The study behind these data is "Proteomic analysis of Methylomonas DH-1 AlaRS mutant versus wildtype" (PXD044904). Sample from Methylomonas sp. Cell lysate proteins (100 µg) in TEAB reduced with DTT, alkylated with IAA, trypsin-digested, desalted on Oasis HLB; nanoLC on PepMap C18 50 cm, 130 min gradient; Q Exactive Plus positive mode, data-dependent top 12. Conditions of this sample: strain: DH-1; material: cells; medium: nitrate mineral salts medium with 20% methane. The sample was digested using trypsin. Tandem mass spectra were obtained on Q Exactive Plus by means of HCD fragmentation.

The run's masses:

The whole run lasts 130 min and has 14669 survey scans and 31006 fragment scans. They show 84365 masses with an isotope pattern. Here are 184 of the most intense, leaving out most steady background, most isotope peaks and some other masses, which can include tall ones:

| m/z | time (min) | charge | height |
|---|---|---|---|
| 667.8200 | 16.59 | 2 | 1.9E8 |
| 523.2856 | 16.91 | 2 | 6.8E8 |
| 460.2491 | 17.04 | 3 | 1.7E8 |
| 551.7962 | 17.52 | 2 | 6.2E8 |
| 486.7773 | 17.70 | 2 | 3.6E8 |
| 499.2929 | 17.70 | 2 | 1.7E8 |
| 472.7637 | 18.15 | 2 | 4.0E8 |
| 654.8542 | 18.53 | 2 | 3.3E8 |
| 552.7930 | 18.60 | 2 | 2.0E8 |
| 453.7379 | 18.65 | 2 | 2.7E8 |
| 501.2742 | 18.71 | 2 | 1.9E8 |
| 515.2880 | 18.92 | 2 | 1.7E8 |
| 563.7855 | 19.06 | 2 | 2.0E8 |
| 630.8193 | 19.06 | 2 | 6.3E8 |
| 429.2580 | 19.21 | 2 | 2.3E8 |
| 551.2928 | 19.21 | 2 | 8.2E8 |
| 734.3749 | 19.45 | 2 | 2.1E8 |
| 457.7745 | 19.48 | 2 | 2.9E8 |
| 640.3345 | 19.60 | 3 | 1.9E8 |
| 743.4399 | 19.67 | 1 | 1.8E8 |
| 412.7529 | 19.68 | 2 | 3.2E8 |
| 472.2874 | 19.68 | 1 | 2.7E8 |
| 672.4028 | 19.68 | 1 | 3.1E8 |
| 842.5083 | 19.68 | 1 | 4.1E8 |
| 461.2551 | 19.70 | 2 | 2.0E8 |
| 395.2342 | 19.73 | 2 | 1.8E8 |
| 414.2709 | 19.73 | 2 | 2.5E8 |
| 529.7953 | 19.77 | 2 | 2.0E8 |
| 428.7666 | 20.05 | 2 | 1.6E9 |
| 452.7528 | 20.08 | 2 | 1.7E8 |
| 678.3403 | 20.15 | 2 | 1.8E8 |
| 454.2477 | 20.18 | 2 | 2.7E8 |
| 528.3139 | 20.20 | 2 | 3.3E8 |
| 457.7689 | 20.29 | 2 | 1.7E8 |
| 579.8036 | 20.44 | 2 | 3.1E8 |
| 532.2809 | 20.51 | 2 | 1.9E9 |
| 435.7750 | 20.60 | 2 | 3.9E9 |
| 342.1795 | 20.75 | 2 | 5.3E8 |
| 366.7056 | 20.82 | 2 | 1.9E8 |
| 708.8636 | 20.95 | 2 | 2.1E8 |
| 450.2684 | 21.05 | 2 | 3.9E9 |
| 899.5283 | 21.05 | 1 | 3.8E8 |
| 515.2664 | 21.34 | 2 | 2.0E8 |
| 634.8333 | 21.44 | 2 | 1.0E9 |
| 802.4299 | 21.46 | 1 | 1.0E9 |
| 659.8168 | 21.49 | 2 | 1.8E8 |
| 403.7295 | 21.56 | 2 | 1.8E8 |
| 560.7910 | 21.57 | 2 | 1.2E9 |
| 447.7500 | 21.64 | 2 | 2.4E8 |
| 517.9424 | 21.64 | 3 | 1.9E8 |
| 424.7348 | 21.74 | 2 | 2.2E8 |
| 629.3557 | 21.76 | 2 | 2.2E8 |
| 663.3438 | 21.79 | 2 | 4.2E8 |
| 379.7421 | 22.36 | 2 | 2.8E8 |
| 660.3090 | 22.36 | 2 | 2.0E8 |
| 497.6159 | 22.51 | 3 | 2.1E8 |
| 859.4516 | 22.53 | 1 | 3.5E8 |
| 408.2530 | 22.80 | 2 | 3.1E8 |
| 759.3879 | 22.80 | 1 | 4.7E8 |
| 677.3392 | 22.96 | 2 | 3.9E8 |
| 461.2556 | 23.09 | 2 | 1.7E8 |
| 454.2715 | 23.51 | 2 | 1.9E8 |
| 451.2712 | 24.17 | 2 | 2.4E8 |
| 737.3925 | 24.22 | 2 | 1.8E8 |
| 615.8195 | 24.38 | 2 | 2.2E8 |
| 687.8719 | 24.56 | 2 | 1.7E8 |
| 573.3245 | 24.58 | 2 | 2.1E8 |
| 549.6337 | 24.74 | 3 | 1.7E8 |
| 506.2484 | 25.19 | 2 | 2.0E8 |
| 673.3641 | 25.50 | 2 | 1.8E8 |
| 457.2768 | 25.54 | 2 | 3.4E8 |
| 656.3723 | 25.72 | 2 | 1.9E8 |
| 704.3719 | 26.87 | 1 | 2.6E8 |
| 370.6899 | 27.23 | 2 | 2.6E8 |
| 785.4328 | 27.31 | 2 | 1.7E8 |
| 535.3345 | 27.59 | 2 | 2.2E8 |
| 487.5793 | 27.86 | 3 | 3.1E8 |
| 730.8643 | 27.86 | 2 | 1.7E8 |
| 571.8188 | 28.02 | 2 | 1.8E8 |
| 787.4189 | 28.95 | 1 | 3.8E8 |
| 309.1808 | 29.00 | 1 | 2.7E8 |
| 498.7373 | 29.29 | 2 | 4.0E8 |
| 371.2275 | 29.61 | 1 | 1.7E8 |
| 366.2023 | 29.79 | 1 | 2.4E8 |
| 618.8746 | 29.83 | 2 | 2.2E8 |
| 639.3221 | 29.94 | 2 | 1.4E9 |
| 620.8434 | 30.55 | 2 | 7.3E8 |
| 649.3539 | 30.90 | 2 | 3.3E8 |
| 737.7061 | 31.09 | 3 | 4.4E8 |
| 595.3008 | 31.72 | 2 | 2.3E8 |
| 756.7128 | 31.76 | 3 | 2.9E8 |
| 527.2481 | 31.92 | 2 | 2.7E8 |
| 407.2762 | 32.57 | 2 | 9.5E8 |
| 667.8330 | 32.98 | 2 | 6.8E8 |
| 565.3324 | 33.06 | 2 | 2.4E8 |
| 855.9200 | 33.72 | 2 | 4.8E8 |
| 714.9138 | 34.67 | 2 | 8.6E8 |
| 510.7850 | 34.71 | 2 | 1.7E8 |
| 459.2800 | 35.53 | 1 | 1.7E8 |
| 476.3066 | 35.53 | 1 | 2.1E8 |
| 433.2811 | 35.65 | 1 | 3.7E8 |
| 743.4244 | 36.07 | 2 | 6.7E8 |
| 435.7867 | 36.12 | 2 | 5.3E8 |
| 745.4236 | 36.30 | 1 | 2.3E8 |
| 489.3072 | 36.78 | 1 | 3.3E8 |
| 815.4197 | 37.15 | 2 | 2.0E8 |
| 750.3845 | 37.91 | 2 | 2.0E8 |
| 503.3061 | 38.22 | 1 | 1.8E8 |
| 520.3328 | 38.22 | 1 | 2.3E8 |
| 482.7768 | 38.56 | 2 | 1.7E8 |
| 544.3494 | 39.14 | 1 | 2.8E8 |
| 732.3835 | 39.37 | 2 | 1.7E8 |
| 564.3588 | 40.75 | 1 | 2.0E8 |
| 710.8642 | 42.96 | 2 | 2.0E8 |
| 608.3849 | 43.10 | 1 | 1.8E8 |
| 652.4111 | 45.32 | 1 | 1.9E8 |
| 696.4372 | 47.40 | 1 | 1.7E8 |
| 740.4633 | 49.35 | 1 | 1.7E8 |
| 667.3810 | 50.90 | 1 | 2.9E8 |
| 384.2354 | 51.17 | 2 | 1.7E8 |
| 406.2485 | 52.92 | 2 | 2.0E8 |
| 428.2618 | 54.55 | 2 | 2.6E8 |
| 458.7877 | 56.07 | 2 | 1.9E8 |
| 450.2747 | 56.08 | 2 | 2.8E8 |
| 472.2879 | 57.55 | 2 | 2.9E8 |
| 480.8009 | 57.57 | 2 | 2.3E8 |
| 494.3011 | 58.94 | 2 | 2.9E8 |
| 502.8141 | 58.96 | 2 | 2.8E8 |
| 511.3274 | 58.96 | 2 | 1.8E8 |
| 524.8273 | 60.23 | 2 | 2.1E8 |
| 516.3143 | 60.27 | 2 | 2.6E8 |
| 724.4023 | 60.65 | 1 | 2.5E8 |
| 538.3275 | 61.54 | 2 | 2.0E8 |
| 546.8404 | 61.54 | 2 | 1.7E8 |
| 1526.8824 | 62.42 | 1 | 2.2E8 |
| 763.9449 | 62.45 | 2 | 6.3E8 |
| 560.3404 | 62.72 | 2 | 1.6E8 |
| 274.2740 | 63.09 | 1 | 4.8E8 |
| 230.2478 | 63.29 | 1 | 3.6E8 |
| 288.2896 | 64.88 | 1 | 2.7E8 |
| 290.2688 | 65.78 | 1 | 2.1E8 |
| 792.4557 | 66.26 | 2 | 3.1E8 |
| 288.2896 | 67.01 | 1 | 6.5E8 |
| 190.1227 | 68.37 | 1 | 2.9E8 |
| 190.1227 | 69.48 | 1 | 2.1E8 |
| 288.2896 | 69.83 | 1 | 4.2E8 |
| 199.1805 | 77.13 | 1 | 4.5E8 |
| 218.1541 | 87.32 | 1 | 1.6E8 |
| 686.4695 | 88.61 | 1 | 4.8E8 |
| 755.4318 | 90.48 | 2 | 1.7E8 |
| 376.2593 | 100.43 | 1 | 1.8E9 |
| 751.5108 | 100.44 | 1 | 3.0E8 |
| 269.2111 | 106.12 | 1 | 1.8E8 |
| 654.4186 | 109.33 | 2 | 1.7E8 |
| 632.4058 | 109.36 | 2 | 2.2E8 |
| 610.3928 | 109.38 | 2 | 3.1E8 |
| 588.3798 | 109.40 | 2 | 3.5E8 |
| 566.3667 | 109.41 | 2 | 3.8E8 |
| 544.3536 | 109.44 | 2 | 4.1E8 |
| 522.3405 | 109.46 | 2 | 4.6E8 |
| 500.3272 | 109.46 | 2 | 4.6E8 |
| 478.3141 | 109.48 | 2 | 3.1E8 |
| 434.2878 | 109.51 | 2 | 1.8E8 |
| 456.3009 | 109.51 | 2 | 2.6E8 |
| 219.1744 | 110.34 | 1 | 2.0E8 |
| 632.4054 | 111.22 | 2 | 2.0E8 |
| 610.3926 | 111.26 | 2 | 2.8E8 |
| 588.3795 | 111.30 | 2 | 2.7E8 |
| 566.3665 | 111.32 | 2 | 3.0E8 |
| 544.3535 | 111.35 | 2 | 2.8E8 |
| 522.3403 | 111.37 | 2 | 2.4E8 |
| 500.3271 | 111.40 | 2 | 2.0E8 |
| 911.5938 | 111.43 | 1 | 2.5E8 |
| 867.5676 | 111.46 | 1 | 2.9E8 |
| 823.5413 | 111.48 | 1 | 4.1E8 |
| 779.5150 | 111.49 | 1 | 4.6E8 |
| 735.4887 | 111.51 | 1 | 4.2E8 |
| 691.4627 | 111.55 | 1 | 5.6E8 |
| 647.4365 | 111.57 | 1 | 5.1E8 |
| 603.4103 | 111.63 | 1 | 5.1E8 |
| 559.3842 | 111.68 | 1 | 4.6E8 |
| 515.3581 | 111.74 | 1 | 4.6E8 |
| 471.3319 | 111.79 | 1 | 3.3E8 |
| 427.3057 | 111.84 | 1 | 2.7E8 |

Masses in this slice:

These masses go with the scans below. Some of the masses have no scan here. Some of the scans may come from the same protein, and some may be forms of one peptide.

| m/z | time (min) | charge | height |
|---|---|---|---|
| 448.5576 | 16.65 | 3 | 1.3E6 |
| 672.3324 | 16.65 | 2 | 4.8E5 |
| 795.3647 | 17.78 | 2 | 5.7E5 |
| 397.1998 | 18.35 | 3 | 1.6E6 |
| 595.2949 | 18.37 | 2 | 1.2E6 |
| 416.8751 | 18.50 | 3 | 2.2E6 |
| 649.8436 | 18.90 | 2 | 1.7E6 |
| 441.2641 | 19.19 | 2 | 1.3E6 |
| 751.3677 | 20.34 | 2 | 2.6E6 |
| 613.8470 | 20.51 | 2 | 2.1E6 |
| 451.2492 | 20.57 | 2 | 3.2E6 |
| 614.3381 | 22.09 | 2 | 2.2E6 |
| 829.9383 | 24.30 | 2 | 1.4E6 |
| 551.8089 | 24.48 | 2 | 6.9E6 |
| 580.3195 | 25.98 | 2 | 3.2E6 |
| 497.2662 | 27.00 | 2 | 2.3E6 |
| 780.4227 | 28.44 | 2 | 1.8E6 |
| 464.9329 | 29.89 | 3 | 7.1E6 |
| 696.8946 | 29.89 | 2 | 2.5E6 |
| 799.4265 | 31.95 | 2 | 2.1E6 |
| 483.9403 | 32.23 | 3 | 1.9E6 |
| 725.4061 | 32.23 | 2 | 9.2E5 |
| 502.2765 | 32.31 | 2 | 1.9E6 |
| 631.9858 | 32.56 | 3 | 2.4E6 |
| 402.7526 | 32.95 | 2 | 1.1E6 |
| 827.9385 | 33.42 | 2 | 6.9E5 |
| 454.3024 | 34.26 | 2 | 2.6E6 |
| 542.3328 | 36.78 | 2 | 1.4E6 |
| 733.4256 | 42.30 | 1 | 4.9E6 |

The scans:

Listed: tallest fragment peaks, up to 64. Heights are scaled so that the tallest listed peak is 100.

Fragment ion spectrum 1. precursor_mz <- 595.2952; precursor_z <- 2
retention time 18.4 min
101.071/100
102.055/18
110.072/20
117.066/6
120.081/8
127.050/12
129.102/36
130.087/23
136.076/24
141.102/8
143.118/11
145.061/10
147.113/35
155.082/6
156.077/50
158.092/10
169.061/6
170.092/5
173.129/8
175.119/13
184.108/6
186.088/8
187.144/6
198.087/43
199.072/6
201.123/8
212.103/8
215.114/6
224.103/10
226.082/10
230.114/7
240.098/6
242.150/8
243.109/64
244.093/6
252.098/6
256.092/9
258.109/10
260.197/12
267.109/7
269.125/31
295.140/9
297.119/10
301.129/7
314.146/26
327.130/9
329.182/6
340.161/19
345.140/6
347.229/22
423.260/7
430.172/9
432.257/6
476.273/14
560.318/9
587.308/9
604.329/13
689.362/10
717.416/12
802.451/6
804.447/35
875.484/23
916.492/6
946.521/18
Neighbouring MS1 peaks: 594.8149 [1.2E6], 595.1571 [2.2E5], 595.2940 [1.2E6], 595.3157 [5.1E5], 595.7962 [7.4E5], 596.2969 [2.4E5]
Best hit: GSENIEHYLK - confident, 99%
Protein: Ribonuclease G (A1356_19455, A0A177NDA9, Methylomonas koyamae)
Assignments: 129.102 = y1-18 | 147.113 = y1 | 136.076 = immonium Y | 130.087 = y1-17 | 110.072 = immonium H | 102.055 = immonium E | 260.197 = y2 | 127.050 = b2-18 | 689.362 = y5 | 145.061 = b2 | 560.318 = y4 | 256.092 = b3-18 | 423.260 = y3 | 117.066 = a2 | 916.492 = y7 | 802.451 = y6

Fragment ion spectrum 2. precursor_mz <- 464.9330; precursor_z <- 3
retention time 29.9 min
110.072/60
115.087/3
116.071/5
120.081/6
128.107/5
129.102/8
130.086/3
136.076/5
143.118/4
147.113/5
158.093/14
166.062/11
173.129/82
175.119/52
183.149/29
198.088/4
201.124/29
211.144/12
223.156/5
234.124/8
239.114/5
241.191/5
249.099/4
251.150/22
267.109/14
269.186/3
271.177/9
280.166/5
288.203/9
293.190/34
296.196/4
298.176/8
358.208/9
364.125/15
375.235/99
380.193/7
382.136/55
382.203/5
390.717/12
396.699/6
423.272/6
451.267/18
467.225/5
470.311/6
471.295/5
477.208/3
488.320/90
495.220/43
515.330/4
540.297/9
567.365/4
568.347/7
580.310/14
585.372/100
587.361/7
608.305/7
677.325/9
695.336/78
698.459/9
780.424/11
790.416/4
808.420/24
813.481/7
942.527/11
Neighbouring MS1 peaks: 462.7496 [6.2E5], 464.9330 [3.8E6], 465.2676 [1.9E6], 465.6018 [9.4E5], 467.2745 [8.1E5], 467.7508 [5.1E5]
Best hit: SLIHEDLPLSIR - confident, 99%
Protein: Ribonuclease G (A1356_19455, A0A177NDA9, Methylomonas koyamae)
Assignments: 585.372 = y5 | 375.235 = y3 | 488.320 = y4 | 173.129 = a2 | 695.336 = b6 | 110.072 = immonium H | 382.136 = internal HED | 175.119 = y1 | 495.220 = internal IHED | 293.190 = y5^2+ | 201.124 = b2 | 183.149 = internal LP-28 | 808.420 = b7 | 251.150 = internal IH | 451.267 = b4 | 364.125 = internal HED-18 | 158.093 = y1-17 | 580.310 = b5 | 267.109 = internal HE | 211.144 = internal LP | 942.527 = y8 | 780.424 = a7 | 358.208 = y3-17 | 288.203 = y2 | 698.459 = y6 | 271.177 = y2-17 | 677.325 = b6-18 | 540.297 = y9^2+ | 298.176 = internal PLS | 380.193 = internal IHE | 813.481 = y7 | 568.347 = y5-17 | 470.311 = y4-18 | 423.272 = a4 | 223.156 = internal IH-28 | 471.295 = y4-17 | 280.166 = internal PLS-18 | 239.114 = internal HE-28 | 567.365 = y5-18 | 790.416 = b7-18 | 249.099 = internal HE-18 | 296.196 = b3-18

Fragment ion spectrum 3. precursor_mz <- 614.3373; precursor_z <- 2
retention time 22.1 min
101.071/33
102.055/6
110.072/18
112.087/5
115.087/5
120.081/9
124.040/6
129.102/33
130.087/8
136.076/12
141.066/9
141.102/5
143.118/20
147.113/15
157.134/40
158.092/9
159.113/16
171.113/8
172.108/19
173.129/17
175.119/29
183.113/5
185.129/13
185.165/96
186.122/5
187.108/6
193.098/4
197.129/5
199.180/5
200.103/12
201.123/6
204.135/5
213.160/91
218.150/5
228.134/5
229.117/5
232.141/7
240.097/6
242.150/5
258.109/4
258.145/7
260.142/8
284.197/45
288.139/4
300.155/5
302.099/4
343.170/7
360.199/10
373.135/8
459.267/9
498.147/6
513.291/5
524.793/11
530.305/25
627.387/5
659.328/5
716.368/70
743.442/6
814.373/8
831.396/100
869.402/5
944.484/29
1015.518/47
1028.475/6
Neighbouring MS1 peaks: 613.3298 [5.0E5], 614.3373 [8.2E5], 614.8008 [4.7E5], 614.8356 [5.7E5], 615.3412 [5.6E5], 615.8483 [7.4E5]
Best hit: LVAIN[Deamidated]GEAVQGR - confident, 99%
Protein: ABC transporter permease (A1507_04415, A0A177MXN9, Methylomonas koyamae)
Assignments: 831.396 = y8 | 185.165 = a2 | 213.160 = b2 | 716.368 = y7 | 1015.518 = y10 | 284.197 = b3 | 157.134 = internal AI-28 | 101.071 = immonium Q | 175.119 = y1 | 944.484 = y9 | 530.305 = y5 | 143.118 = internal VA-28 | 185.129 = internal AI | 360.199 = y3 | 459.267 = y4 | 158.092 = y1-17 | 814.373 = y8-17 | 171.113 = internal VA | 373.135 = internal N[Deamidated]GEA | 232.141 = y2 | 343.170 = y3-17 | 201.123 = internal IN[Deamidated]-28 | 240.097 = internal GEA-18 | 102.055 = immonium E | 112.087 = immonium R-17 | 228.134 = internal VQ | 229.117 = internal IN[Deamidated] | 300.155 = internal AIN[Deamidated] | 258.109 = internal GEA | 302.099 = internal N[Deamidated]GE

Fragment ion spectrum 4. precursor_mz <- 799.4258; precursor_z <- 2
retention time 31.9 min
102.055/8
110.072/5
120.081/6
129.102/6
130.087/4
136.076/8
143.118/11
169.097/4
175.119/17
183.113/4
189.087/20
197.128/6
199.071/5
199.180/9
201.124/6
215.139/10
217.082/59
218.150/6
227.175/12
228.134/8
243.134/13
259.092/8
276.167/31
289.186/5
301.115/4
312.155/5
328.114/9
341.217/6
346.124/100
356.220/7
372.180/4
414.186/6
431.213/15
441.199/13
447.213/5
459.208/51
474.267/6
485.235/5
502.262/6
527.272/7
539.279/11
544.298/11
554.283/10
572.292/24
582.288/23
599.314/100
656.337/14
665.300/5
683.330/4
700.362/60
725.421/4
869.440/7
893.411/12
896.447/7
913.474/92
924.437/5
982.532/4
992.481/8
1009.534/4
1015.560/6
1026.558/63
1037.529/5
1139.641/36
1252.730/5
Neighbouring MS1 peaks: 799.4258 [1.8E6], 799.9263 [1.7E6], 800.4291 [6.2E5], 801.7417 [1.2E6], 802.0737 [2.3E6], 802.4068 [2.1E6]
Best hit: SEEILINVTPPETR - confident, 99%
Protein: Ribonuclease G (A1356_19455, A0A177NDA9, Methylomonas koyamae)
Assignments: 599.314 = y5 | 346.124 = b3 | 913.474 = y8 | 1026.558 = y9 | 700.362 = y6 | 217.082 = b2 | 459.208 = b4 | 1139.641 = y10 | 276.167 = y2 | 572.292 = b5 | 582.288 = y5-17 | 189.087 = a2 | 175.119 = y1 | 431.213 = a4 | 243.134 = internal EI | 441.199 = b4-18 | 227.175 = internal IL | 544.298 = a5 | 554.283 = b5-18 | 215.139 = internal EI-28 | 328.114 = b3-18 | 199.180 = internal IL-28 | 102.055 = immonium E | 259.092 = internal EE | 228.134 = internal IN | 896.447 = y8-17 | 356.220 = internal EIL | 201.124 = internal VT | 341.217 = internal LIN | 502.262 = y4 | 1252.730 = y11 | 485.235 = y4-17 | 199.071 = b2-18 | 1009.534 = y9-17 | 683.330 = y6-17 | 183.113 = internal VT-18

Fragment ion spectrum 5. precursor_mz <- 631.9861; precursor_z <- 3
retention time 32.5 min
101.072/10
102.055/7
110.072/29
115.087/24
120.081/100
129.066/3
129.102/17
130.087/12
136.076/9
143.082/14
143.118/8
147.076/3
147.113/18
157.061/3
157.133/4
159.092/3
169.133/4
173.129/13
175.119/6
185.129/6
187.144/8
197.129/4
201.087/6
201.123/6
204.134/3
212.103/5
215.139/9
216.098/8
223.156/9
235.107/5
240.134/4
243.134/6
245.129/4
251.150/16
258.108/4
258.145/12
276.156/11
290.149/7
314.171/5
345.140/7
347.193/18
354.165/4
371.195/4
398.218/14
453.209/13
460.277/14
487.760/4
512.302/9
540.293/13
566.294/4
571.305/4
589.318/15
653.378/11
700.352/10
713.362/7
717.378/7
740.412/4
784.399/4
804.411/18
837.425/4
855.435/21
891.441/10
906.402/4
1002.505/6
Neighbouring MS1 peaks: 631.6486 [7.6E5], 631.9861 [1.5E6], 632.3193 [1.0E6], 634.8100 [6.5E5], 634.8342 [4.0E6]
Best hit: AAFLHLSDFSSQELAEK isolated at M+1 - confident, 99%
Protein: Ribonuclease G (A1356_19455, A0A177NDA9, Methylomonas koyamae)
Assignments: 120.081 = immonium F | 110.072 = immonium H | 115.087 = a2 | 855.435 = b8 | 347.193 = y3 | 147.113 = y1 | 804.411 = y7 | 129.102 = y1-18 | 251.150 = internal LH | 589.318 = y5 | 460.277 = y4 | 398.218 = internal FLH | 143.082 = b2 | 173.129 = internal LS-28 | 453.209 = internal HLSD | 540.293 = b5 | 130.087 = y1-17 | 258.145 = y2-18 | 653.378 = b6 | 276.156 = y2 | 700.352 = y6-17 | 891.441 = y8 | 101.072 = immonium Q | 215.139 = internal EL-28 | 223.156 = internal LH-28 | 512.302 = a5 | 216.098 = internal SQ | 102.055 = immonium E | 345.140 = internal SQE | 717.378 = y6 | 290.149 = b3 | 243.134 = internal EL | 1002.505 = b9 | 201.087 = internal AE | 201.123 = internal LS | 185.129 = internal LA | 314.171 = internal ELA | 235.107 = internal FS | 258.108 = internal QE | 571.305 = y5-18 | 740.412 = b7 | 837.425 = b8-18 | 157.133 = internal LA-28 | 371.195 = internal QEL

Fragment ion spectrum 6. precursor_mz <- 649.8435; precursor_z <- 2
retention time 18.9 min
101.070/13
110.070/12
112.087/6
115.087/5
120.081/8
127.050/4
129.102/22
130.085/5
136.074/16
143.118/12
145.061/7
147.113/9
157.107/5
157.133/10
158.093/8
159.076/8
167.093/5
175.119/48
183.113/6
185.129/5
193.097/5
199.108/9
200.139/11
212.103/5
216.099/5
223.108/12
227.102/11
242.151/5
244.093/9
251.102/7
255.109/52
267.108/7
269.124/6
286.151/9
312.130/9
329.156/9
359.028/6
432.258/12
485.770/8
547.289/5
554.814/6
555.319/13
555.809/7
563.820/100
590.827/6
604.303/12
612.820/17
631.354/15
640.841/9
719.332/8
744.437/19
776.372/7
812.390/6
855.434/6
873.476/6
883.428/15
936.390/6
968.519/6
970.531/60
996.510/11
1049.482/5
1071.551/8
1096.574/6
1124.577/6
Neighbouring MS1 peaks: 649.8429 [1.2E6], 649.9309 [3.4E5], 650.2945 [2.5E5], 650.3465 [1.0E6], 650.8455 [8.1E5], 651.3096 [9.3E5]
Best hit: [Carbamidomethyl]-DRPELGSALQR - possible, 55% / D[Carbamidomethyl]RPELGSALQR - unlikely, 35%
The peaks do not settle the modification site.
Protein: ABC transporter permease (A1507_04415, A0A177MXN9, Methylomonas koyamae)
Assignments, taking the likeliest candidate: 563.820 = y10^2+ | 970.531 = y9 | 175.119 = y1 | 744.437 = y7 | 883.428 = b8 | 631.354 = y6 | 101.070 = immonium Q | 227.102 = internal PE | 996.510 = b9 | 157.133 = internal AL-28 | 329.156 = b2 | 199.108 = internal PE-28 | 312.130 = b2-17 | 286.151 = y2-17 | 640.841 = precursor-18^2+ | 159.076 = internal SA | 485.770 = y9^2+ | 158.093 = y1-17 | 145.061 = a1 | 1124.577 = b10 | 1096.574 = a10 | 873.476 = y8 | 855.434 = a8 | 812.390 = b7 | 554.814 = y10-18^2+ | 968.519 = a9 | 112.087 = immonium R-17 | 242.151 = internal LQ | 185.129 = internal AL | 216.099 = internal GSA | 157.107 = y1-18

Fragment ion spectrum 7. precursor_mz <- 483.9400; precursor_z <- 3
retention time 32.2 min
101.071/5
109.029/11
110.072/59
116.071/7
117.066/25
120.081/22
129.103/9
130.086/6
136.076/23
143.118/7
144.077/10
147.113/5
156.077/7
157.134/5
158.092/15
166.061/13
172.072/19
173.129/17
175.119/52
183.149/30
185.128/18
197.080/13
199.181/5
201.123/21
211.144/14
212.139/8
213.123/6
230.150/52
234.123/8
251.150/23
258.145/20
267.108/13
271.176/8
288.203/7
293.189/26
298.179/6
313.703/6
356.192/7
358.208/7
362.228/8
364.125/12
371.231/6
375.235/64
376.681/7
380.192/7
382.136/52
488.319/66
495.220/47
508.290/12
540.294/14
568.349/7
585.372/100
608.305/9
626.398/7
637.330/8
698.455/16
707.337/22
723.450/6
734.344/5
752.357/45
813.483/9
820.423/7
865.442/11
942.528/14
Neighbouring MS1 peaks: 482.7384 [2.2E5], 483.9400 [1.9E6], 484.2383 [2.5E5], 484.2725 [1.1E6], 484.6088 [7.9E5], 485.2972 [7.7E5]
Best hit: [Carbamyl]-TLIHEDLPLSIR - probable, 85% / another sequence or form - unlikely, 15%
Protein: a variant or close relative of Ribonuclease G (A1356_19455, A0A177NDA9, Methylomonas koyamae)
Assignments: 585.372 = y5 | 488.319 = y4 | 375.235 = y3 | 110.072 = immonium H | 382.136 = internal HED | 175.119 = y1 | 230.150 = a2 | 495.220 = internal IHED | 752.357 = b6 | 183.149 = internal LP-28 | 293.189 = y5^2+ | 117.066 = a1 | 251.150 = internal IH | 201.123 = internal LS | 258.145 = b2 | 173.129 = internal LS-28 | 698.455 = y6 | 158.092 = y1-17 | 942.528 = y8 | 211.144 = internal LP | 540.294 = y9^2+ | 267.108 = internal HE | 508.290 = b4 | 364.125 = internal HED-18 | 865.442 = b7 | 813.483 = y7 | 637.330 = b5 | 271.176 = y2-17 | 568.349 = y5-17 | 358.208 = y3-17 | 288.203 = y2 | 376.681 = b6^2+ | 380.192 = internal IHE | 371.231 = b3 | 734.344 = b6-18

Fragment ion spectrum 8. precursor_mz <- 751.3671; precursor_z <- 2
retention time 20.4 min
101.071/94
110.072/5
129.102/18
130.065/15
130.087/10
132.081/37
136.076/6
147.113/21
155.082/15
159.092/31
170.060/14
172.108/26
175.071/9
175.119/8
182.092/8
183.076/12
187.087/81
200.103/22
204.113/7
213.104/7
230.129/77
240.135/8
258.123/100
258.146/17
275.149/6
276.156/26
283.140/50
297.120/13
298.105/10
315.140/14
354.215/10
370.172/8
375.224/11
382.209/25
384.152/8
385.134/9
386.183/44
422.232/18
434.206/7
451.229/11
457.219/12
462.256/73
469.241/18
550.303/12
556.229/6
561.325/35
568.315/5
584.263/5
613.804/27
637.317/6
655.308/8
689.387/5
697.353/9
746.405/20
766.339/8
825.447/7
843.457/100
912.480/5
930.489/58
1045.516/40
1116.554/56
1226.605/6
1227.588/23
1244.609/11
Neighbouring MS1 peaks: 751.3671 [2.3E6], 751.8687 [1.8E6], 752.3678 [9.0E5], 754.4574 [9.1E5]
Best hit: AWQADSPGQVSVEK - confident, 99%
Protein: ABC transporter permease (A1507_04415, A0A177MXN9, Methylomonas koyamae)
Assignments: 843.457 = y8 | 258.123 = b2 | 101.071 = immonium Q | 230.129 = a2 | 462.256 = y4 | 930.489 = y9 | 1116.554 = y11 | 283.140 = internal PGQ | 386.183 = b3 | 1045.516 = y10 | 561.325 = y5 | 159.092 = immonium W | 613.804 = y12-18^2+ | 276.156 = y2 | 172.108 = internal QA-28 | 382.209 = internal PGQV | 1227.588 = y12-17 | 200.103 = internal QA | 147.113 = y1 | 746.405 = y7 | 129.102 = y1-18 | 469.241 = internal PGQVS | 422.232 = y8^2+ | 258.146 = y2-18 | 155.082 = internal PG | 457.219 = b4 | 1244.609 = y12 | 375.224 = y3 | 130.087 = y1-17 | 370.172 = internal SPGQ | 825.447 = y8-18 | 1226.605 = y12-18 | 912.480 = y9-18 | 689.387 = y6

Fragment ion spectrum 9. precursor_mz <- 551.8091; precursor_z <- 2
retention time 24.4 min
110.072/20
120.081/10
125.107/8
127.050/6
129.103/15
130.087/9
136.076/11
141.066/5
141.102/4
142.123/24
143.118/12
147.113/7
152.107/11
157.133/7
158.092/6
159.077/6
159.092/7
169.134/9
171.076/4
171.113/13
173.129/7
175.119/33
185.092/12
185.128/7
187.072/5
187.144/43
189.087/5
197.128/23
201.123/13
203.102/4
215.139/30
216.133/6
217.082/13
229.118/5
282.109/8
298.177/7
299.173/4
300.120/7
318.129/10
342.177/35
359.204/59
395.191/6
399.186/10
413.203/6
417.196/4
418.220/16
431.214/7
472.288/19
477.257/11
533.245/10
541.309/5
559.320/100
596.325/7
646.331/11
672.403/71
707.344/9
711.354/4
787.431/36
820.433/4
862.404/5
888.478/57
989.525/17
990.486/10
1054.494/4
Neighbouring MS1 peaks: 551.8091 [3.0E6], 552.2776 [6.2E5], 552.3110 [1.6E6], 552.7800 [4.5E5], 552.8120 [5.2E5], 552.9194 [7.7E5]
Best hit: LTTDISIPSR - confident, 99%
Protein: Ribonuclease G (A1356_19455, A0A177NDA9, Methylomonas koyamae)
Assignments: 559.320 = y5 | 672.403 = y6 | 359.204 = y3 | 888.478 = y8 | 187.144 = a2 | 787.431 = y7 | 342.177 = y3-17 | 175.119 = y1 | 215.139 = b2 | 197.128 = b2-18 | 472.288 = y4 | 989.525 = y9 | 217.082 = internal TD | 201.123 = internal IS | 185.092 = internal PS | 318.129 = internal TTD | 431.214 = b4 | 298.177 = b3-18 | 173.129 = internal IS-28 | 300.120 = internal TTD-18 | 413.203 = b4-18 | 158.092 = y1-17 | 189.087 = internal TD-28 | 541.309 = y5-18 | 229.118 = internal DI | 417.196 = internal TDIS | 203.102 = internal TT
Likely also present: IGATDIDGWR (2+), giving 171.113 = b2 | 418.220 = y3 | 533.245 = y4 | 646.331 = y5 | 862.404 = y7

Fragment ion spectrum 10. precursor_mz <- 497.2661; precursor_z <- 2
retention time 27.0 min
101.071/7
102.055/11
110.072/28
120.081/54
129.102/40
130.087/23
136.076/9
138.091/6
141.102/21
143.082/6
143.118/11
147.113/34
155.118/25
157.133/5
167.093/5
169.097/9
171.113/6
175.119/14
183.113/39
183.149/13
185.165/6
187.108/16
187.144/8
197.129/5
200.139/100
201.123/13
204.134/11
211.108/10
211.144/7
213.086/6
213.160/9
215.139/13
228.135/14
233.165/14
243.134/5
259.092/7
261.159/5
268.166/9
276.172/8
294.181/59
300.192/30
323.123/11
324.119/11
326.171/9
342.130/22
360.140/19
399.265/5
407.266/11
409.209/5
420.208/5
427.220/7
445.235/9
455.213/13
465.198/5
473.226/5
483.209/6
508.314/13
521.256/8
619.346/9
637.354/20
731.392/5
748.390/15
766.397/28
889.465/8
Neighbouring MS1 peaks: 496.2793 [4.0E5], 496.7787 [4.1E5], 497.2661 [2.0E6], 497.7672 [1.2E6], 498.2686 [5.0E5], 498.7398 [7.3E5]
Best hit: NLEETIFK - confident, 99%
Protein: Ribonuclease G (A1356_19455, A0A177NDA9, Methylomonas koyamae)
Assignments: 200.139 = a2 | 294.181 = y2 | 120.081 = immonium F | 129.102 = y1-18 | 147.113 = y1 | 766.397 = y6 | 130.087 = y1-17 | 342.130 = internal EET-18 | 637.354 = y5 | 360.140 = internal EET | 748.390 = y6-18 | 233.165 = internal IF-28 | 228.135 = b2 | 508.314 = y4 | 215.139 = internal TI | 407.266 = y3 | 102.055 = immonium E | 211.108 = b2-17 | 619.346 = y5-18 | 276.172 = y2-18 | 187.144 = internal TI-28 | 259.092 = internal EE | 243.134 = internal LE | 473.226 = internal LEET | 261.159 = internal IF | 197.129 = internal TI-18

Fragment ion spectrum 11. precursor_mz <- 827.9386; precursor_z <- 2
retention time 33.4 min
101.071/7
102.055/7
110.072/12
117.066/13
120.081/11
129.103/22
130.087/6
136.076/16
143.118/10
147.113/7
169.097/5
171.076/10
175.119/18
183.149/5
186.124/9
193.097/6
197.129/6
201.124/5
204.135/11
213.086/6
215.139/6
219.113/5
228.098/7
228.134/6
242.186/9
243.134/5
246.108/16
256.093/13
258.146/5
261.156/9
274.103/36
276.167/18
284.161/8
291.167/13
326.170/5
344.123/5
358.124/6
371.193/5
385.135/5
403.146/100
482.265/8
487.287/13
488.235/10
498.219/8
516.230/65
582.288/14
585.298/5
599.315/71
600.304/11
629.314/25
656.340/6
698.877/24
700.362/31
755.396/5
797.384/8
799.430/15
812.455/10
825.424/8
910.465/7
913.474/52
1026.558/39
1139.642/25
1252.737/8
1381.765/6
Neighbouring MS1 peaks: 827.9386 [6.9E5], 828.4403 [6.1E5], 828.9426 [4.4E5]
Relative to scan 4, the neutral mass is about 57.03 Da heavier. The peaks in common include scan 4's y1, y2, y5, y6, y8, y9, y10 and y11. Shifted by that mass: scan 4's b2 to 274.103, b3 to 403.146, b4 to 516.230, b5 to 629.314.
Best hit: [Carbamidomethyl]-SEEILINVTPPETR - likely, 70% / another sequence or form - unlikely, 30%
Protein: Ribonuclease G (A1356_19455, A0A177NDA9, Methylomonas koyamae), if the peptide is right
Assignments: 403.146 = b3 | 599.315 = y5 | 516.230 = b4 | 913.474 = y8 | 1026.558 = y9 | 274.103 = b2 | 700.362 = y6 | 1139.642 = y10 | 629.314 = b5 | 276.167 = y2 | 175.119 = y1 | 246.108 = a2 | 799.430 = y7 | 582.288 = y5-17 | 256.093 = b2-18 | 117.066 = a1 | 488.235 = a4 | 1252.737 = y11 | 498.219 = b4-18 | 102.055 = immonium E | 1381.765 = y12 | 215.139 = internal EI-28 | 228.134 = internal IN | 243.134 = internal EI | 385.135 = b3-18 | 201.124 = internal VT

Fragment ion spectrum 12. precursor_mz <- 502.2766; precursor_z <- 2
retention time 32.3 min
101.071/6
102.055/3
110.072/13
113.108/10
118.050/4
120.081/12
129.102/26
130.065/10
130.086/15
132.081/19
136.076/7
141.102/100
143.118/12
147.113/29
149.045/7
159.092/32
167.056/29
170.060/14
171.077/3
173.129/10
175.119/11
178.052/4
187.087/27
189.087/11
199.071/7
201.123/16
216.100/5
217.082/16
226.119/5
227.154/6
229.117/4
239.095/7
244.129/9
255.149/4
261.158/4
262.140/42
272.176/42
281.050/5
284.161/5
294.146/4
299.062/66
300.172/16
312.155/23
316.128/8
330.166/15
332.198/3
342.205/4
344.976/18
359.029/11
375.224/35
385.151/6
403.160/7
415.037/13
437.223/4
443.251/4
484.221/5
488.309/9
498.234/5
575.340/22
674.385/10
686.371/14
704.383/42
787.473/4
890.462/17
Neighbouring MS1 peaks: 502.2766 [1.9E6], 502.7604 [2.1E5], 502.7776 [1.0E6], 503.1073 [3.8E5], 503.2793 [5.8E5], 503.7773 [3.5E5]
Best hit: LWESILDK - confident, 99%
Protein: Ribonuclease G (A1356_19455, A0A177NDA9, Methylomonas koyamae)
Assignments: 262.140 = y2 | 272.176 = a2 | 704.383 = y6 | 375.224 = y3 | 159.092 = immonium W | 147.113 = y1 | 129.102 = y1-18 | 312.155 = internal ESI-18 | 575.340 = y5 | 890.462 = y7 | 300.172 = b2 | 130.086 = y1-17 | 330.166 = internal ESI | 686.371 = y6-18 | 488.309 = y4 | 244.129 = y2-18 | 403.160 = internal WES | 385.151 = internal WES-18 | 498.234 = b4-18 | 342.205 = internal ILD | 443.251 = internal ESIL | 437.223 = y7-17^2+ | 102.055 = immonium E

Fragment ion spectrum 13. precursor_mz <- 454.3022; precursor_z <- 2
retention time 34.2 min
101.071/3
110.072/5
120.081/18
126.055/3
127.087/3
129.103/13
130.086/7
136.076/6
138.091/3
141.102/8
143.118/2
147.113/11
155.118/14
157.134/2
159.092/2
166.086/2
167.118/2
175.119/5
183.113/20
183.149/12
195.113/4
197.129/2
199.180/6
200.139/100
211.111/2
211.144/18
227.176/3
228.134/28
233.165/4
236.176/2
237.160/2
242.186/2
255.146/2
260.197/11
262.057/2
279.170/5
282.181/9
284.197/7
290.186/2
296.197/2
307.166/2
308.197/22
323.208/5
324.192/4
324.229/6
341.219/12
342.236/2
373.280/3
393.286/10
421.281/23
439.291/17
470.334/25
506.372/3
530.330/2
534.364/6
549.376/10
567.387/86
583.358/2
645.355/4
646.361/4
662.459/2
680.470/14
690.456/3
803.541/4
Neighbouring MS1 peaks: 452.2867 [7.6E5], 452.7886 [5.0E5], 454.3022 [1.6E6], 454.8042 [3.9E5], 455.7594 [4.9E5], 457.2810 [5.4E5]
Best hit: NLLPPLLK - confident, 99%
Protein: ABC transporter permease (A1507_04415, A0A177MXN9, Methylomonas koyamae)
Assignments: 200.139 = a2 | 567.387 = y5 | 228.134 = b2 | 470.334 = y4 | 421.281 = internal LLPP | 308.197 = internal LPP | 211.144 = internal LP | 680.470 = y6 | 129.103 = y1-18 | 183.149 = internal LP-28 | 341.219 = b3 | 260.197 = y2 | 147.113 = y1 | 130.086 = y1-17 | 284.197 = y5^2+ | 199.180 = internal LL-28 | 324.229 = internal LLP | 323.208 = b3-18 | 195.113 = internal PP | 324.192 = b3-17 | 227.176 = internal LL | 373.280 = y3 | 242.186 = y2-18 | 167.118 = internal PP-28

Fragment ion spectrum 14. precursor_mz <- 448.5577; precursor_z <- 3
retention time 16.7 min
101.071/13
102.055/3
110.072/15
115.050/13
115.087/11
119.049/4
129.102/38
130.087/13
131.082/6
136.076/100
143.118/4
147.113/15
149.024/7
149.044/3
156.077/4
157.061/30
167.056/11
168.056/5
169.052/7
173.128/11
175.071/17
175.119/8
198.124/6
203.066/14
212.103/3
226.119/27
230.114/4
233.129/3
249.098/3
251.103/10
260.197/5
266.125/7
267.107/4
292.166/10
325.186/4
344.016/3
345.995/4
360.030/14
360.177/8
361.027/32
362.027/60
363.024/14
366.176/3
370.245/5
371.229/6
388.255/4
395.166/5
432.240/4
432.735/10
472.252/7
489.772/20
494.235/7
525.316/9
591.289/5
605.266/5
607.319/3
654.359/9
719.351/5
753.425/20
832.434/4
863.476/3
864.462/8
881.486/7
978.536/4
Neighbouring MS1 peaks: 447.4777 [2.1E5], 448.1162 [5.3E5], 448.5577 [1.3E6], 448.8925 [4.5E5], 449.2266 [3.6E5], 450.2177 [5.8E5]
Best hit: SDYPQVEHQLK - confident, 99%
Protein: histidine kinase (A1356_00575, A0AA91DCV5, Methylomonas koyamae)
Assignments: 136.076 = immonium Y | 129.102 = y1-18 | 489.772 = y8^2+ | 753.425 = y6 | 175.071 = a2 | 147.113 = y1 | 110.072 = immonium H | 203.066 = b2 | 130.087 = y1-17 | 101.071 = immonium Q | 432.735 = y7-17^2+ | 654.359 = y5 | 525.316 = y4 | 864.462 = y7-17 | 881.486 = y7 | 494.235 = internal QVEH | 371.229 = y3-17 | 591.289 = internal PQVEH | 260.197 = y2 | 719.351 = internal PQVEHQ | 370.245 = y3-18 | 395.166 = internal EHQ | 978.536 = y8 | 388.255 = y3 | 432.240 = y7-18^2+ | 325.186 = internal PQV | 366.176 = internal VEH | 102.055 = immonium E | 863.476 = y7-18

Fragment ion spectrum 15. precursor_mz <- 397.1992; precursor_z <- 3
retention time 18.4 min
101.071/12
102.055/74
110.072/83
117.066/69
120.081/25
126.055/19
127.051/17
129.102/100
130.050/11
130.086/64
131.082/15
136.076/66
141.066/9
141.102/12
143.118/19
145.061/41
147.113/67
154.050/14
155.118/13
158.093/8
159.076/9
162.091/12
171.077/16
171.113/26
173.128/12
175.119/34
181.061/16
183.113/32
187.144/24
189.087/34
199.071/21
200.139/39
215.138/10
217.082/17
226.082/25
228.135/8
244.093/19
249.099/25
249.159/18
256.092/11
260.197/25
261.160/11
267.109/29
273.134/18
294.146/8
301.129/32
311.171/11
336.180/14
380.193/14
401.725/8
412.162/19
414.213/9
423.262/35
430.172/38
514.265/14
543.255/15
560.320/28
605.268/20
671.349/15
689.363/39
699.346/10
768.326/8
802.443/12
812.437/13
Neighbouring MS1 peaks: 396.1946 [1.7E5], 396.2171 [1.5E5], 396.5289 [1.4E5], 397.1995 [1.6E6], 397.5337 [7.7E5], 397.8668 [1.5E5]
The same neutral mass as scan 1, at another charge and at about the same time. The peaks in common include that scan's b2, y1, y2, y3, y4, y5 and y6.
Best hit: GSENIEHYLK - confident, 99%
Protein: Ribonuclease G (A1356_19455, A0A177NDA9, Methylomonas koyamae)
Assignments: 129.102 = y1-18 | 110.072 = immonium H | 102.055 = immonium E | 117.066 = a2 | 147.113 = y1 | 136.076 = immonium Y | 130.086 = y1-17 | 145.061 = b2 | 689.363 = y5 | 430.172 = internal EHY | 423.262 = y3 | 560.320 = y4 | 260.197 = y2 | 412.162 = internal EHY-18 | 127.051 = b2-18 | 671.349 = y5-18 | 543.255 = internal IEHY | 336.180 = y5-18^2+ | 380.193 = internal IEH | 514.265 = y8-18^2+ | 802.443 = y6 | 256.092 = b3-18 | 414.213 = internal HYL | 401.725 = y6^2+

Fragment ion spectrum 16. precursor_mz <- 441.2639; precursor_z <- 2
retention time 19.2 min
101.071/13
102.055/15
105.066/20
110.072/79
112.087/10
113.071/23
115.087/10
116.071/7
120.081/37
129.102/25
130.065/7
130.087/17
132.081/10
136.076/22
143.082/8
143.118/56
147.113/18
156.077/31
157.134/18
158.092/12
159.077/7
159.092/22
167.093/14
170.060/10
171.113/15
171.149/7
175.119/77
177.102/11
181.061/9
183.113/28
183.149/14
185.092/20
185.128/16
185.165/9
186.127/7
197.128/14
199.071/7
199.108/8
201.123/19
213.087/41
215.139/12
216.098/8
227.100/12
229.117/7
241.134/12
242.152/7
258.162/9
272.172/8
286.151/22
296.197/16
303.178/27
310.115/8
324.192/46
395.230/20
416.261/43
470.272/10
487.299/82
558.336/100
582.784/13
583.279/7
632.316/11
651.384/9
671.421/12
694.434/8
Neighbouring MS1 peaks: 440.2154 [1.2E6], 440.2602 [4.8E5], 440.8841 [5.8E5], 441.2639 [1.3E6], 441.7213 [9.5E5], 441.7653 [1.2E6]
Best hit: [Gln->pyro-Glu]-QVLAALQR - confident, 99%
Protein: Ribonuclease G (A1356_19455, A0A177NDA9, Methylomonas koyamae)
Assignments: 558.336 = y5 | 487.299 = y4 | 175.119 = y1 | 324.192 = b3 | 416.261 = y3 | 183.113 = a2 | 303.178 = y2 | 286.151 = y2-17 | 395.230 = b4 | 296.197 = a3 | 101.071 = immonium Q | 158.092 = y1-17 | 671.421 = y6 | 470.272 = y4-17 | 112.087 = immonium R-17

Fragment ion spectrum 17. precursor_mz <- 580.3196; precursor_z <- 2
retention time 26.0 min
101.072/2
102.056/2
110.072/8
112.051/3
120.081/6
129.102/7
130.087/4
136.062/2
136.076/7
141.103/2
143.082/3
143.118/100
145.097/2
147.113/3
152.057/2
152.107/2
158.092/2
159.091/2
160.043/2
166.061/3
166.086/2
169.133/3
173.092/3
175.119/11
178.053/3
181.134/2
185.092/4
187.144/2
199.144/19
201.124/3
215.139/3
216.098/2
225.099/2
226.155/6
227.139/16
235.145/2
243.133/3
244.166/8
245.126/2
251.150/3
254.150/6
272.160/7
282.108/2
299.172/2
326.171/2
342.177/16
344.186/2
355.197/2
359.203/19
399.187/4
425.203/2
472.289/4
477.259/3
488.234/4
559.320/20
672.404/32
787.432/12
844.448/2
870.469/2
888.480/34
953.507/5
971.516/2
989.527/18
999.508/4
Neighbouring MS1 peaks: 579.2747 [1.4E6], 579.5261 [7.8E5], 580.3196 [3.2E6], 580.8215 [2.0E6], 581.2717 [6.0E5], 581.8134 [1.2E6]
Best hit: no confident match

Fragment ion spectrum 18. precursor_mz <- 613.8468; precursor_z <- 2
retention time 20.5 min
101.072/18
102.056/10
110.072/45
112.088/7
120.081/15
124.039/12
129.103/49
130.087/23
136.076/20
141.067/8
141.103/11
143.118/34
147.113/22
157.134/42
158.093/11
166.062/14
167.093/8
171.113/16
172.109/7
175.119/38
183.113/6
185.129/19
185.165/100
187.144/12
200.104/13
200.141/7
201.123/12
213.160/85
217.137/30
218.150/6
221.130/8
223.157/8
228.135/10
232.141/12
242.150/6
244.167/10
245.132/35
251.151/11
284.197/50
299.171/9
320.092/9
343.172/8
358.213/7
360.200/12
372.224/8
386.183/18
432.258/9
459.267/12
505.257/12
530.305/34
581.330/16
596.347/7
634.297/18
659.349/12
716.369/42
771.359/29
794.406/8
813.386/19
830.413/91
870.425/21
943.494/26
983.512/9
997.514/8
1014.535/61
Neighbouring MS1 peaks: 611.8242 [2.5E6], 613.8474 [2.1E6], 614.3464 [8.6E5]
Against scan 3, this peptide measures about 0.98 Da lighter. The peaks in common include scan 3's b2, b3, y1, y2, y3, y4, y5 and y7. Shifted by that mass: that scan's y8 to 830.413, y9 to 943.494, y10 to 1014.535.
Best hit: LVAINGEAVQGR - confident, 99%
Protein: ABC transporter permease (A1507_04415, A0A177MXN9, Methylomonas koyamae)
Assignments: 185.165 = a2 | 830.413 = y8 | 213.160 = b2 | 1014.535 = y10 | 284.197 = b3 | 157.134 = internal AI-28 | 716.369 = y7 | 175.119 = y1 | 143.118 = internal VA-28 | 530.305 = y5 | 943.494 = y9 | 185.129 = internal AI | 813.386 = y8-17 | 101.072 = immonium Q | 171.113 = internal VA | 360.200 = y3 | 459.267 = y4 | 659.349 = y6 | 232.141 = y2 | 158.093 = y1-17 | 102.056 = immonium E | 228.135 = internal IN | 299.171 = internal AIN | 997.514 = y10-17 | 343.172 = y3-17 | 112.088 = immonium R-17 | 200.141 = internal IN-28

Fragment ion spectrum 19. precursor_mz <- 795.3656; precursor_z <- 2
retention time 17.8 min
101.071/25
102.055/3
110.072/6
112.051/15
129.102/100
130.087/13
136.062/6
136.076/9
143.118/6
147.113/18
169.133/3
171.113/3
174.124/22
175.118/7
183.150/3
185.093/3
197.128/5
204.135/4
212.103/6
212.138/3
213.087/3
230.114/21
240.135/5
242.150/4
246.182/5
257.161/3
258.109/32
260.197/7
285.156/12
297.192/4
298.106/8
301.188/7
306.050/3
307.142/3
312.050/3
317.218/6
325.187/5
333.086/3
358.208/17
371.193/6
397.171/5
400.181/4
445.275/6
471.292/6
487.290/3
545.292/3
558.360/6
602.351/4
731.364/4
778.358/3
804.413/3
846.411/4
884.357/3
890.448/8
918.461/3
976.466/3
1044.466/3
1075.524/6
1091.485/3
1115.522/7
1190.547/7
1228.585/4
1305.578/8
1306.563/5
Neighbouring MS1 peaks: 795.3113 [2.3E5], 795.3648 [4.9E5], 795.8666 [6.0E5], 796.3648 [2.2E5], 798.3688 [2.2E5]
Best hit: [Carbamidomethyl]-VQDDGQGC[Carbamidomethyl]DLQAVK - likely, 75% / another sequence or form - unlikely, 25%
Protein: histidine kinase (A1356_00575, A0AA91DCV5, Methylomonas koyamae), if the peptide is right
Assignments: 129.102 = a1 | 101.071 = immonium Q | 147.113 = y1 | 130.087 = y1-17 | 285.156 = b2 | 890.448 = y8 | 1305.578 = y12 | 1190.547 = y11 | 558.360 = y5 | 1075.524 = y10 | 317.218 = y3 | 445.275 = y4 | 246.182 = y2 | 400.181 = b3 | 257.161 = a2 | 333.086 = internal GC[Carbamidomethyl]D

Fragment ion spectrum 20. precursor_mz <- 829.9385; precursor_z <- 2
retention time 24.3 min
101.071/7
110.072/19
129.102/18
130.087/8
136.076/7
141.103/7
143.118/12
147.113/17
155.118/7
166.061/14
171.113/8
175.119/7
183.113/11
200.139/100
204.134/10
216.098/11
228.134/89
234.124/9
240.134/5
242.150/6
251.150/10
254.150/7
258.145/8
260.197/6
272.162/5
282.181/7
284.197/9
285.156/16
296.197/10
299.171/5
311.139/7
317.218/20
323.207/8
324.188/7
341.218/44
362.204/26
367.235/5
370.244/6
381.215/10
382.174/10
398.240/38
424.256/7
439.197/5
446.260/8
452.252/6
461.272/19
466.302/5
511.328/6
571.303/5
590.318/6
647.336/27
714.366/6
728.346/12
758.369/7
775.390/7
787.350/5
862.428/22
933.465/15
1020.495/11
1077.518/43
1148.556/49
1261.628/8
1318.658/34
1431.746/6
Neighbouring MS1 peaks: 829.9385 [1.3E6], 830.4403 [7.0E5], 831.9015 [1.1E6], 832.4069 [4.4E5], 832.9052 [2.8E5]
Best hit: NLIGIAGSASQGEVSQK - possible, 50% / NLLGIAGSASQGEVSQK - possible, 50%
I/L variants: identical fragment masses.
Protein: Outer membrane receptor protein involved in Fe transport (EDE11_11818, A0ABY2CIS2, Methylomonas methanica)
Assignments, taking the likeliest candidate: 200.139 = a2 | 228.134 = b2 | 1148.556 = y12 | 341.218 = b3 | 1077.518 = y11 | 398.240 = b4 | 1318.658 = y14 | 647.336 = y6 | 362.204 = y3 | 862.428 = y8 | 461.272 = y4 | 129.102 = y1-18 | 147.113 = y1 | 933.465 = y9 | 143.118 = internal IG-28 | 216.098 = internal SQ | 1020.495 = y10 | 381.215 = b4-17 | 284.197 = internal LIG | 171.113 = internal IG | 130.087 = y1-17 | 258.145 = y2-17 | 323.207 = b3-18 | 1261.628 = y13 | 101.071 = immonium Q | 324.188 = b3-17 | 758.369 = y7-17 | 775.390 = y7 | 511.328 = b5 | 370.244 = a4 | 242.150 = internal GIA | 590.318 = y5 | 1431.746 = y15 | 299.171 = internal GIAG

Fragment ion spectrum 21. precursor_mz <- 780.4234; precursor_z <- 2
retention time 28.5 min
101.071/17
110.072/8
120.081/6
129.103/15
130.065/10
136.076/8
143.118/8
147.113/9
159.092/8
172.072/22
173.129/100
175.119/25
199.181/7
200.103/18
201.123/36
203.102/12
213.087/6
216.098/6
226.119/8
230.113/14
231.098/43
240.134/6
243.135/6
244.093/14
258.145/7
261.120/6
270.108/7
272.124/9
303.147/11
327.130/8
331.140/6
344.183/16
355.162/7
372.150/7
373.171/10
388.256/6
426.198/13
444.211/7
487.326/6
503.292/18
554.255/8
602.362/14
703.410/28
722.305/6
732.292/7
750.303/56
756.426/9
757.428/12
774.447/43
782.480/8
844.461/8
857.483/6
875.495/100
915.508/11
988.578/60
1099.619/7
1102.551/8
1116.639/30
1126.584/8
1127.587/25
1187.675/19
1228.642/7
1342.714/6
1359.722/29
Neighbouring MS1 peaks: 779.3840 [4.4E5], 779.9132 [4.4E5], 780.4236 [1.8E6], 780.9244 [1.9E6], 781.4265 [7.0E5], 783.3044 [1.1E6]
Best hit: TVGDAQLTATVTNLR - confident, 99%
Protein: ABC transporter permease (A1507_04415, A0A177MXN9, Methylomonas koyamae)
Assignments: 173.129 = a2 | 875.495 = y8 | 988.578 = y9 | 774.447 = y7 | 201.123 = b2 | 1116.639 = y10 | 1359.722 = y13 | 703.410 = y6 | 175.119 = y1 | 1187.675 = y11 | 200.103 = internal AQ | 503.292 = y4 | 101.071 = immonium Q | 244.093 = internal GDA | 602.362 = y5 | 426.198 = b5-18 | 757.428 = y7-17 | 373.171 = b4 | 272.124 = internal VGD | 554.255 = b6-18 | 1099.619 = y10-17 | 258.145 = b3 | 372.150 = internal GDAQ | 444.211 = b5 | 355.162 = b4-18 | 240.134 = b3-18 | 857.483 = y8-18 | 216.098 = internal TN

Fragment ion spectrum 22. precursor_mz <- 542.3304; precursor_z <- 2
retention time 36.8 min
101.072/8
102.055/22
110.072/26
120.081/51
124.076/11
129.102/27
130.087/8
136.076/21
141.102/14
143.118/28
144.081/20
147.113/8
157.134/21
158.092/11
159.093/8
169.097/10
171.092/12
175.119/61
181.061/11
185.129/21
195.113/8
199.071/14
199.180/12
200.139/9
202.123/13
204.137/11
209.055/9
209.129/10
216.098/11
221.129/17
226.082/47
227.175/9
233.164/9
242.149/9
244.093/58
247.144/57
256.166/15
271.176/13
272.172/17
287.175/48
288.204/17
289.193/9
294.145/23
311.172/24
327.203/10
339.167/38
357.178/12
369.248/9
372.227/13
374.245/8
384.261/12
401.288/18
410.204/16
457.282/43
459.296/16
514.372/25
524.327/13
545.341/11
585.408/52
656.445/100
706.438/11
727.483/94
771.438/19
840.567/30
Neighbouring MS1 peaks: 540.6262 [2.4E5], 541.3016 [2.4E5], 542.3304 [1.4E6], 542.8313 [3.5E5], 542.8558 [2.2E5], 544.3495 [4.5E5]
Best hit: ENLAAAILLR - confident, 99%
Protein: Ribosomal RNA large subunit methyltransferase K/L (rlmL, A0A177MFJ0, Methylomonas methanica)
Assignments: 656.445 = y6 | 727.483 = y7 | 175.119 = y1 | 244.093 = b2 | 585.408 = y5 | 226.082 = b2-18 | 339.167 = b3-18 | 840.567 = y8 | 514.372 = y4 | 102.055 = a1 | 157.134 = internal LA-28 | 185.129 = internal LA | 401.288 = y3 | 288.204 = y2 | 410.204 = b4-18 | 256.166 = internal LAA | 271.176 = y2-17 | 199.180 = internal IL-28 | 357.178 = b3 | 384.261 = y3-17 | 216.098 = a2 | 158.092 = y1-17 | 327.203 = internal LAAA | 369.248 = internal AAIL | 227.175 = internal IL

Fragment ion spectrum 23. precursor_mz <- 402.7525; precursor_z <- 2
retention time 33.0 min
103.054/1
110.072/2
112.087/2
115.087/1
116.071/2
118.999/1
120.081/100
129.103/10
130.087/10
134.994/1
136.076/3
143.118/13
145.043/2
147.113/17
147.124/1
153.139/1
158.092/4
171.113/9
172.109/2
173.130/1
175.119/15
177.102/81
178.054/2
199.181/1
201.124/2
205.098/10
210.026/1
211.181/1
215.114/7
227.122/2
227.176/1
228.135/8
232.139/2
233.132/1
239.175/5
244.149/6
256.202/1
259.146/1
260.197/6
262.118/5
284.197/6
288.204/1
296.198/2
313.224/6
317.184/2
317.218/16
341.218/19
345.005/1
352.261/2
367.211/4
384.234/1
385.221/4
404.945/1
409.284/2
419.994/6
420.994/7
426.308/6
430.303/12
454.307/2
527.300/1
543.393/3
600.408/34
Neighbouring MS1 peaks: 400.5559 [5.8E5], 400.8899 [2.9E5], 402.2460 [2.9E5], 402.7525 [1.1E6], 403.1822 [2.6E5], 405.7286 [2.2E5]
Best hit: GFGLLGIK - confident, 99%
Protein: histidine kinase (A1356_00575, A0AA91DCV5, Methylomonas koyamae)
Assignments: 120.081 = immonium F | 177.102 = a2 | 600.408 = y6 | 341.218 = internal GLLG | 147.113 = y1 | 317.218 = y3 | 143.118 = internal GL-28 | 430.303 = y4 | 205.098 = b2 | 129.103 = y1-18 | 130.087 = y1-17 | 171.113 = internal GL | 284.197 = internal GLL | 260.197 = y2 | 262.118 = b3 | 543.393 = y5 | 199.181 = internal LL-28 | 227.176 = internal LL | 527.300 = b6-18

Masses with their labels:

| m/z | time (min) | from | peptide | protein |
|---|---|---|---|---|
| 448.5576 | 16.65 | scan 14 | SDYPQVEHQLK | histidine kinase (A0AA91DCV5) |
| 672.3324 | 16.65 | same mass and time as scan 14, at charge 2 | SDYPQVEHQLK | histidine kinase (A0AA91DCV5) |
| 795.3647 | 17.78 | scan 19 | [Carbamidomethyl]-VQDDGQGC[Carbamidomethyl]DLQAVK (uncertain) | histidine kinase (A0AA91DCV5), if the peptide is right |
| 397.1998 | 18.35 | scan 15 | GSENIEHYLK | Ribonuclease G (A0A177NDA9) |
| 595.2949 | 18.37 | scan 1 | GSENIEHYLK | Ribonuclease G (A0A177NDA9) |
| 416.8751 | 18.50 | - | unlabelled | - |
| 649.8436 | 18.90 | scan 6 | [Carbamidomethyl]-DRPELGSALQR (site uncertain) | ABC transporter permease (A0A177MXN9) |
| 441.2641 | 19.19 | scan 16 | [Gln->pyro-Glu]-QVLAALQR | Ribonuclease G (A0A177NDA9) |
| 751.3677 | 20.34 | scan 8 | AWQADSPGQVSVEK | ABC transporter permease (A0A177MXN9) |
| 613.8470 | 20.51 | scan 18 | LVAINGEAVQGR | ABC transporter permease (A0A177MXN9) |
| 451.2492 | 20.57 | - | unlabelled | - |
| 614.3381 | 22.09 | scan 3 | LVAIN[Deamidated]GEAVQGR | ABC transporter permease (A0A177MXN9) |
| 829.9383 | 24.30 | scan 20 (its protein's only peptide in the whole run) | NLIGIAGSASQGEVSQK (I or L uncertain) | Outer membrane receptor protein involved in Fe transport (A0ABY2CIS2) (rests on one peptide) |
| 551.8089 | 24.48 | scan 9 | LTTDISIPSR | Ribonuclease G (A0A177NDA9) |
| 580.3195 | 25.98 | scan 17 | unlabelled | - |
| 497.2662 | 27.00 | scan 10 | NLEETIFK | Ribonuclease G (A0A177NDA9) |
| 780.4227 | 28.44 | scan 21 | TVGDAQLTATVTNLR | ABC transporter permease (A0A177MXN9) |
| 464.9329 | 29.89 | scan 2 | SLIHEDLPLSIR | Ribonuclease G (A0A177NDA9) |
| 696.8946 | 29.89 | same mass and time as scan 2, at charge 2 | SLIHEDLPLSIR | Ribonuclease G (A0A177NDA9) |
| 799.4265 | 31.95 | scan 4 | SEEILINVTPPETR | Ribonuclease G (A0A177NDA9) |
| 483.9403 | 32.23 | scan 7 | [Carbamyl]-TLIHEDLPLSIR | a variant or close relative of Ribonuclease G (A0A177NDA9) |
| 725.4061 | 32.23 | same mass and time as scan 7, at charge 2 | [Carbamyl]-TLIHEDLPLSIR | a variant or close relative of Ribonuclease G (A0A177NDA9) |
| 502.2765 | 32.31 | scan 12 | LWESILDK | Ribonuclease G (A0A177NDA9) |
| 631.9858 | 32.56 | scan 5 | AAFLHLSDFSSQELAEK isolated at M+1 | Ribonuclease G (A0A177NDA9) |
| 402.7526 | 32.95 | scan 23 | GFGLLGIK | histidine kinase (A0AA91DCV5) |
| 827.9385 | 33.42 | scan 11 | [Carbamidomethyl]-SEEILINVTPPETR (uncertain) | Ribonuclease G (A0A177NDA9), if the peptide is right |
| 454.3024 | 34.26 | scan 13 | NLLPPLLK | ABC transporter permease (A0A177MXN9) |
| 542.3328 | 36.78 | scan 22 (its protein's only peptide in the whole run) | ENLAAAILLR | rlmL (rests on one peptide) |
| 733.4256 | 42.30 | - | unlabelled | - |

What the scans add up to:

- Scans 1, 2, 4, 5, 7, 9, 10, 12, 15 and 16: 9 peptides of Ribonuclease G (A1356_19455, A0A177NDA9, Methylomonas koyamae) or of its close relatives. Scan 11 may belong here too.
- Scans 3, 6, 8, 13, 18 and 21: 5 peptides of ABC transporter permease (A1507_04415, A0A177MXN9, Methylomonas koyamae). These scans cover residues 242-252, 541-552, 586-599, 616-630 and 669-676 of its 826 residues.
- Scans 14 and 23: 2 peptides of histidine kinase (A1356_00575, A0AA91DCV5, Methylomonas koyamae). These scans cover residues 114-124 and 401-408 of its 436 residues. Scan 19 may belong here too.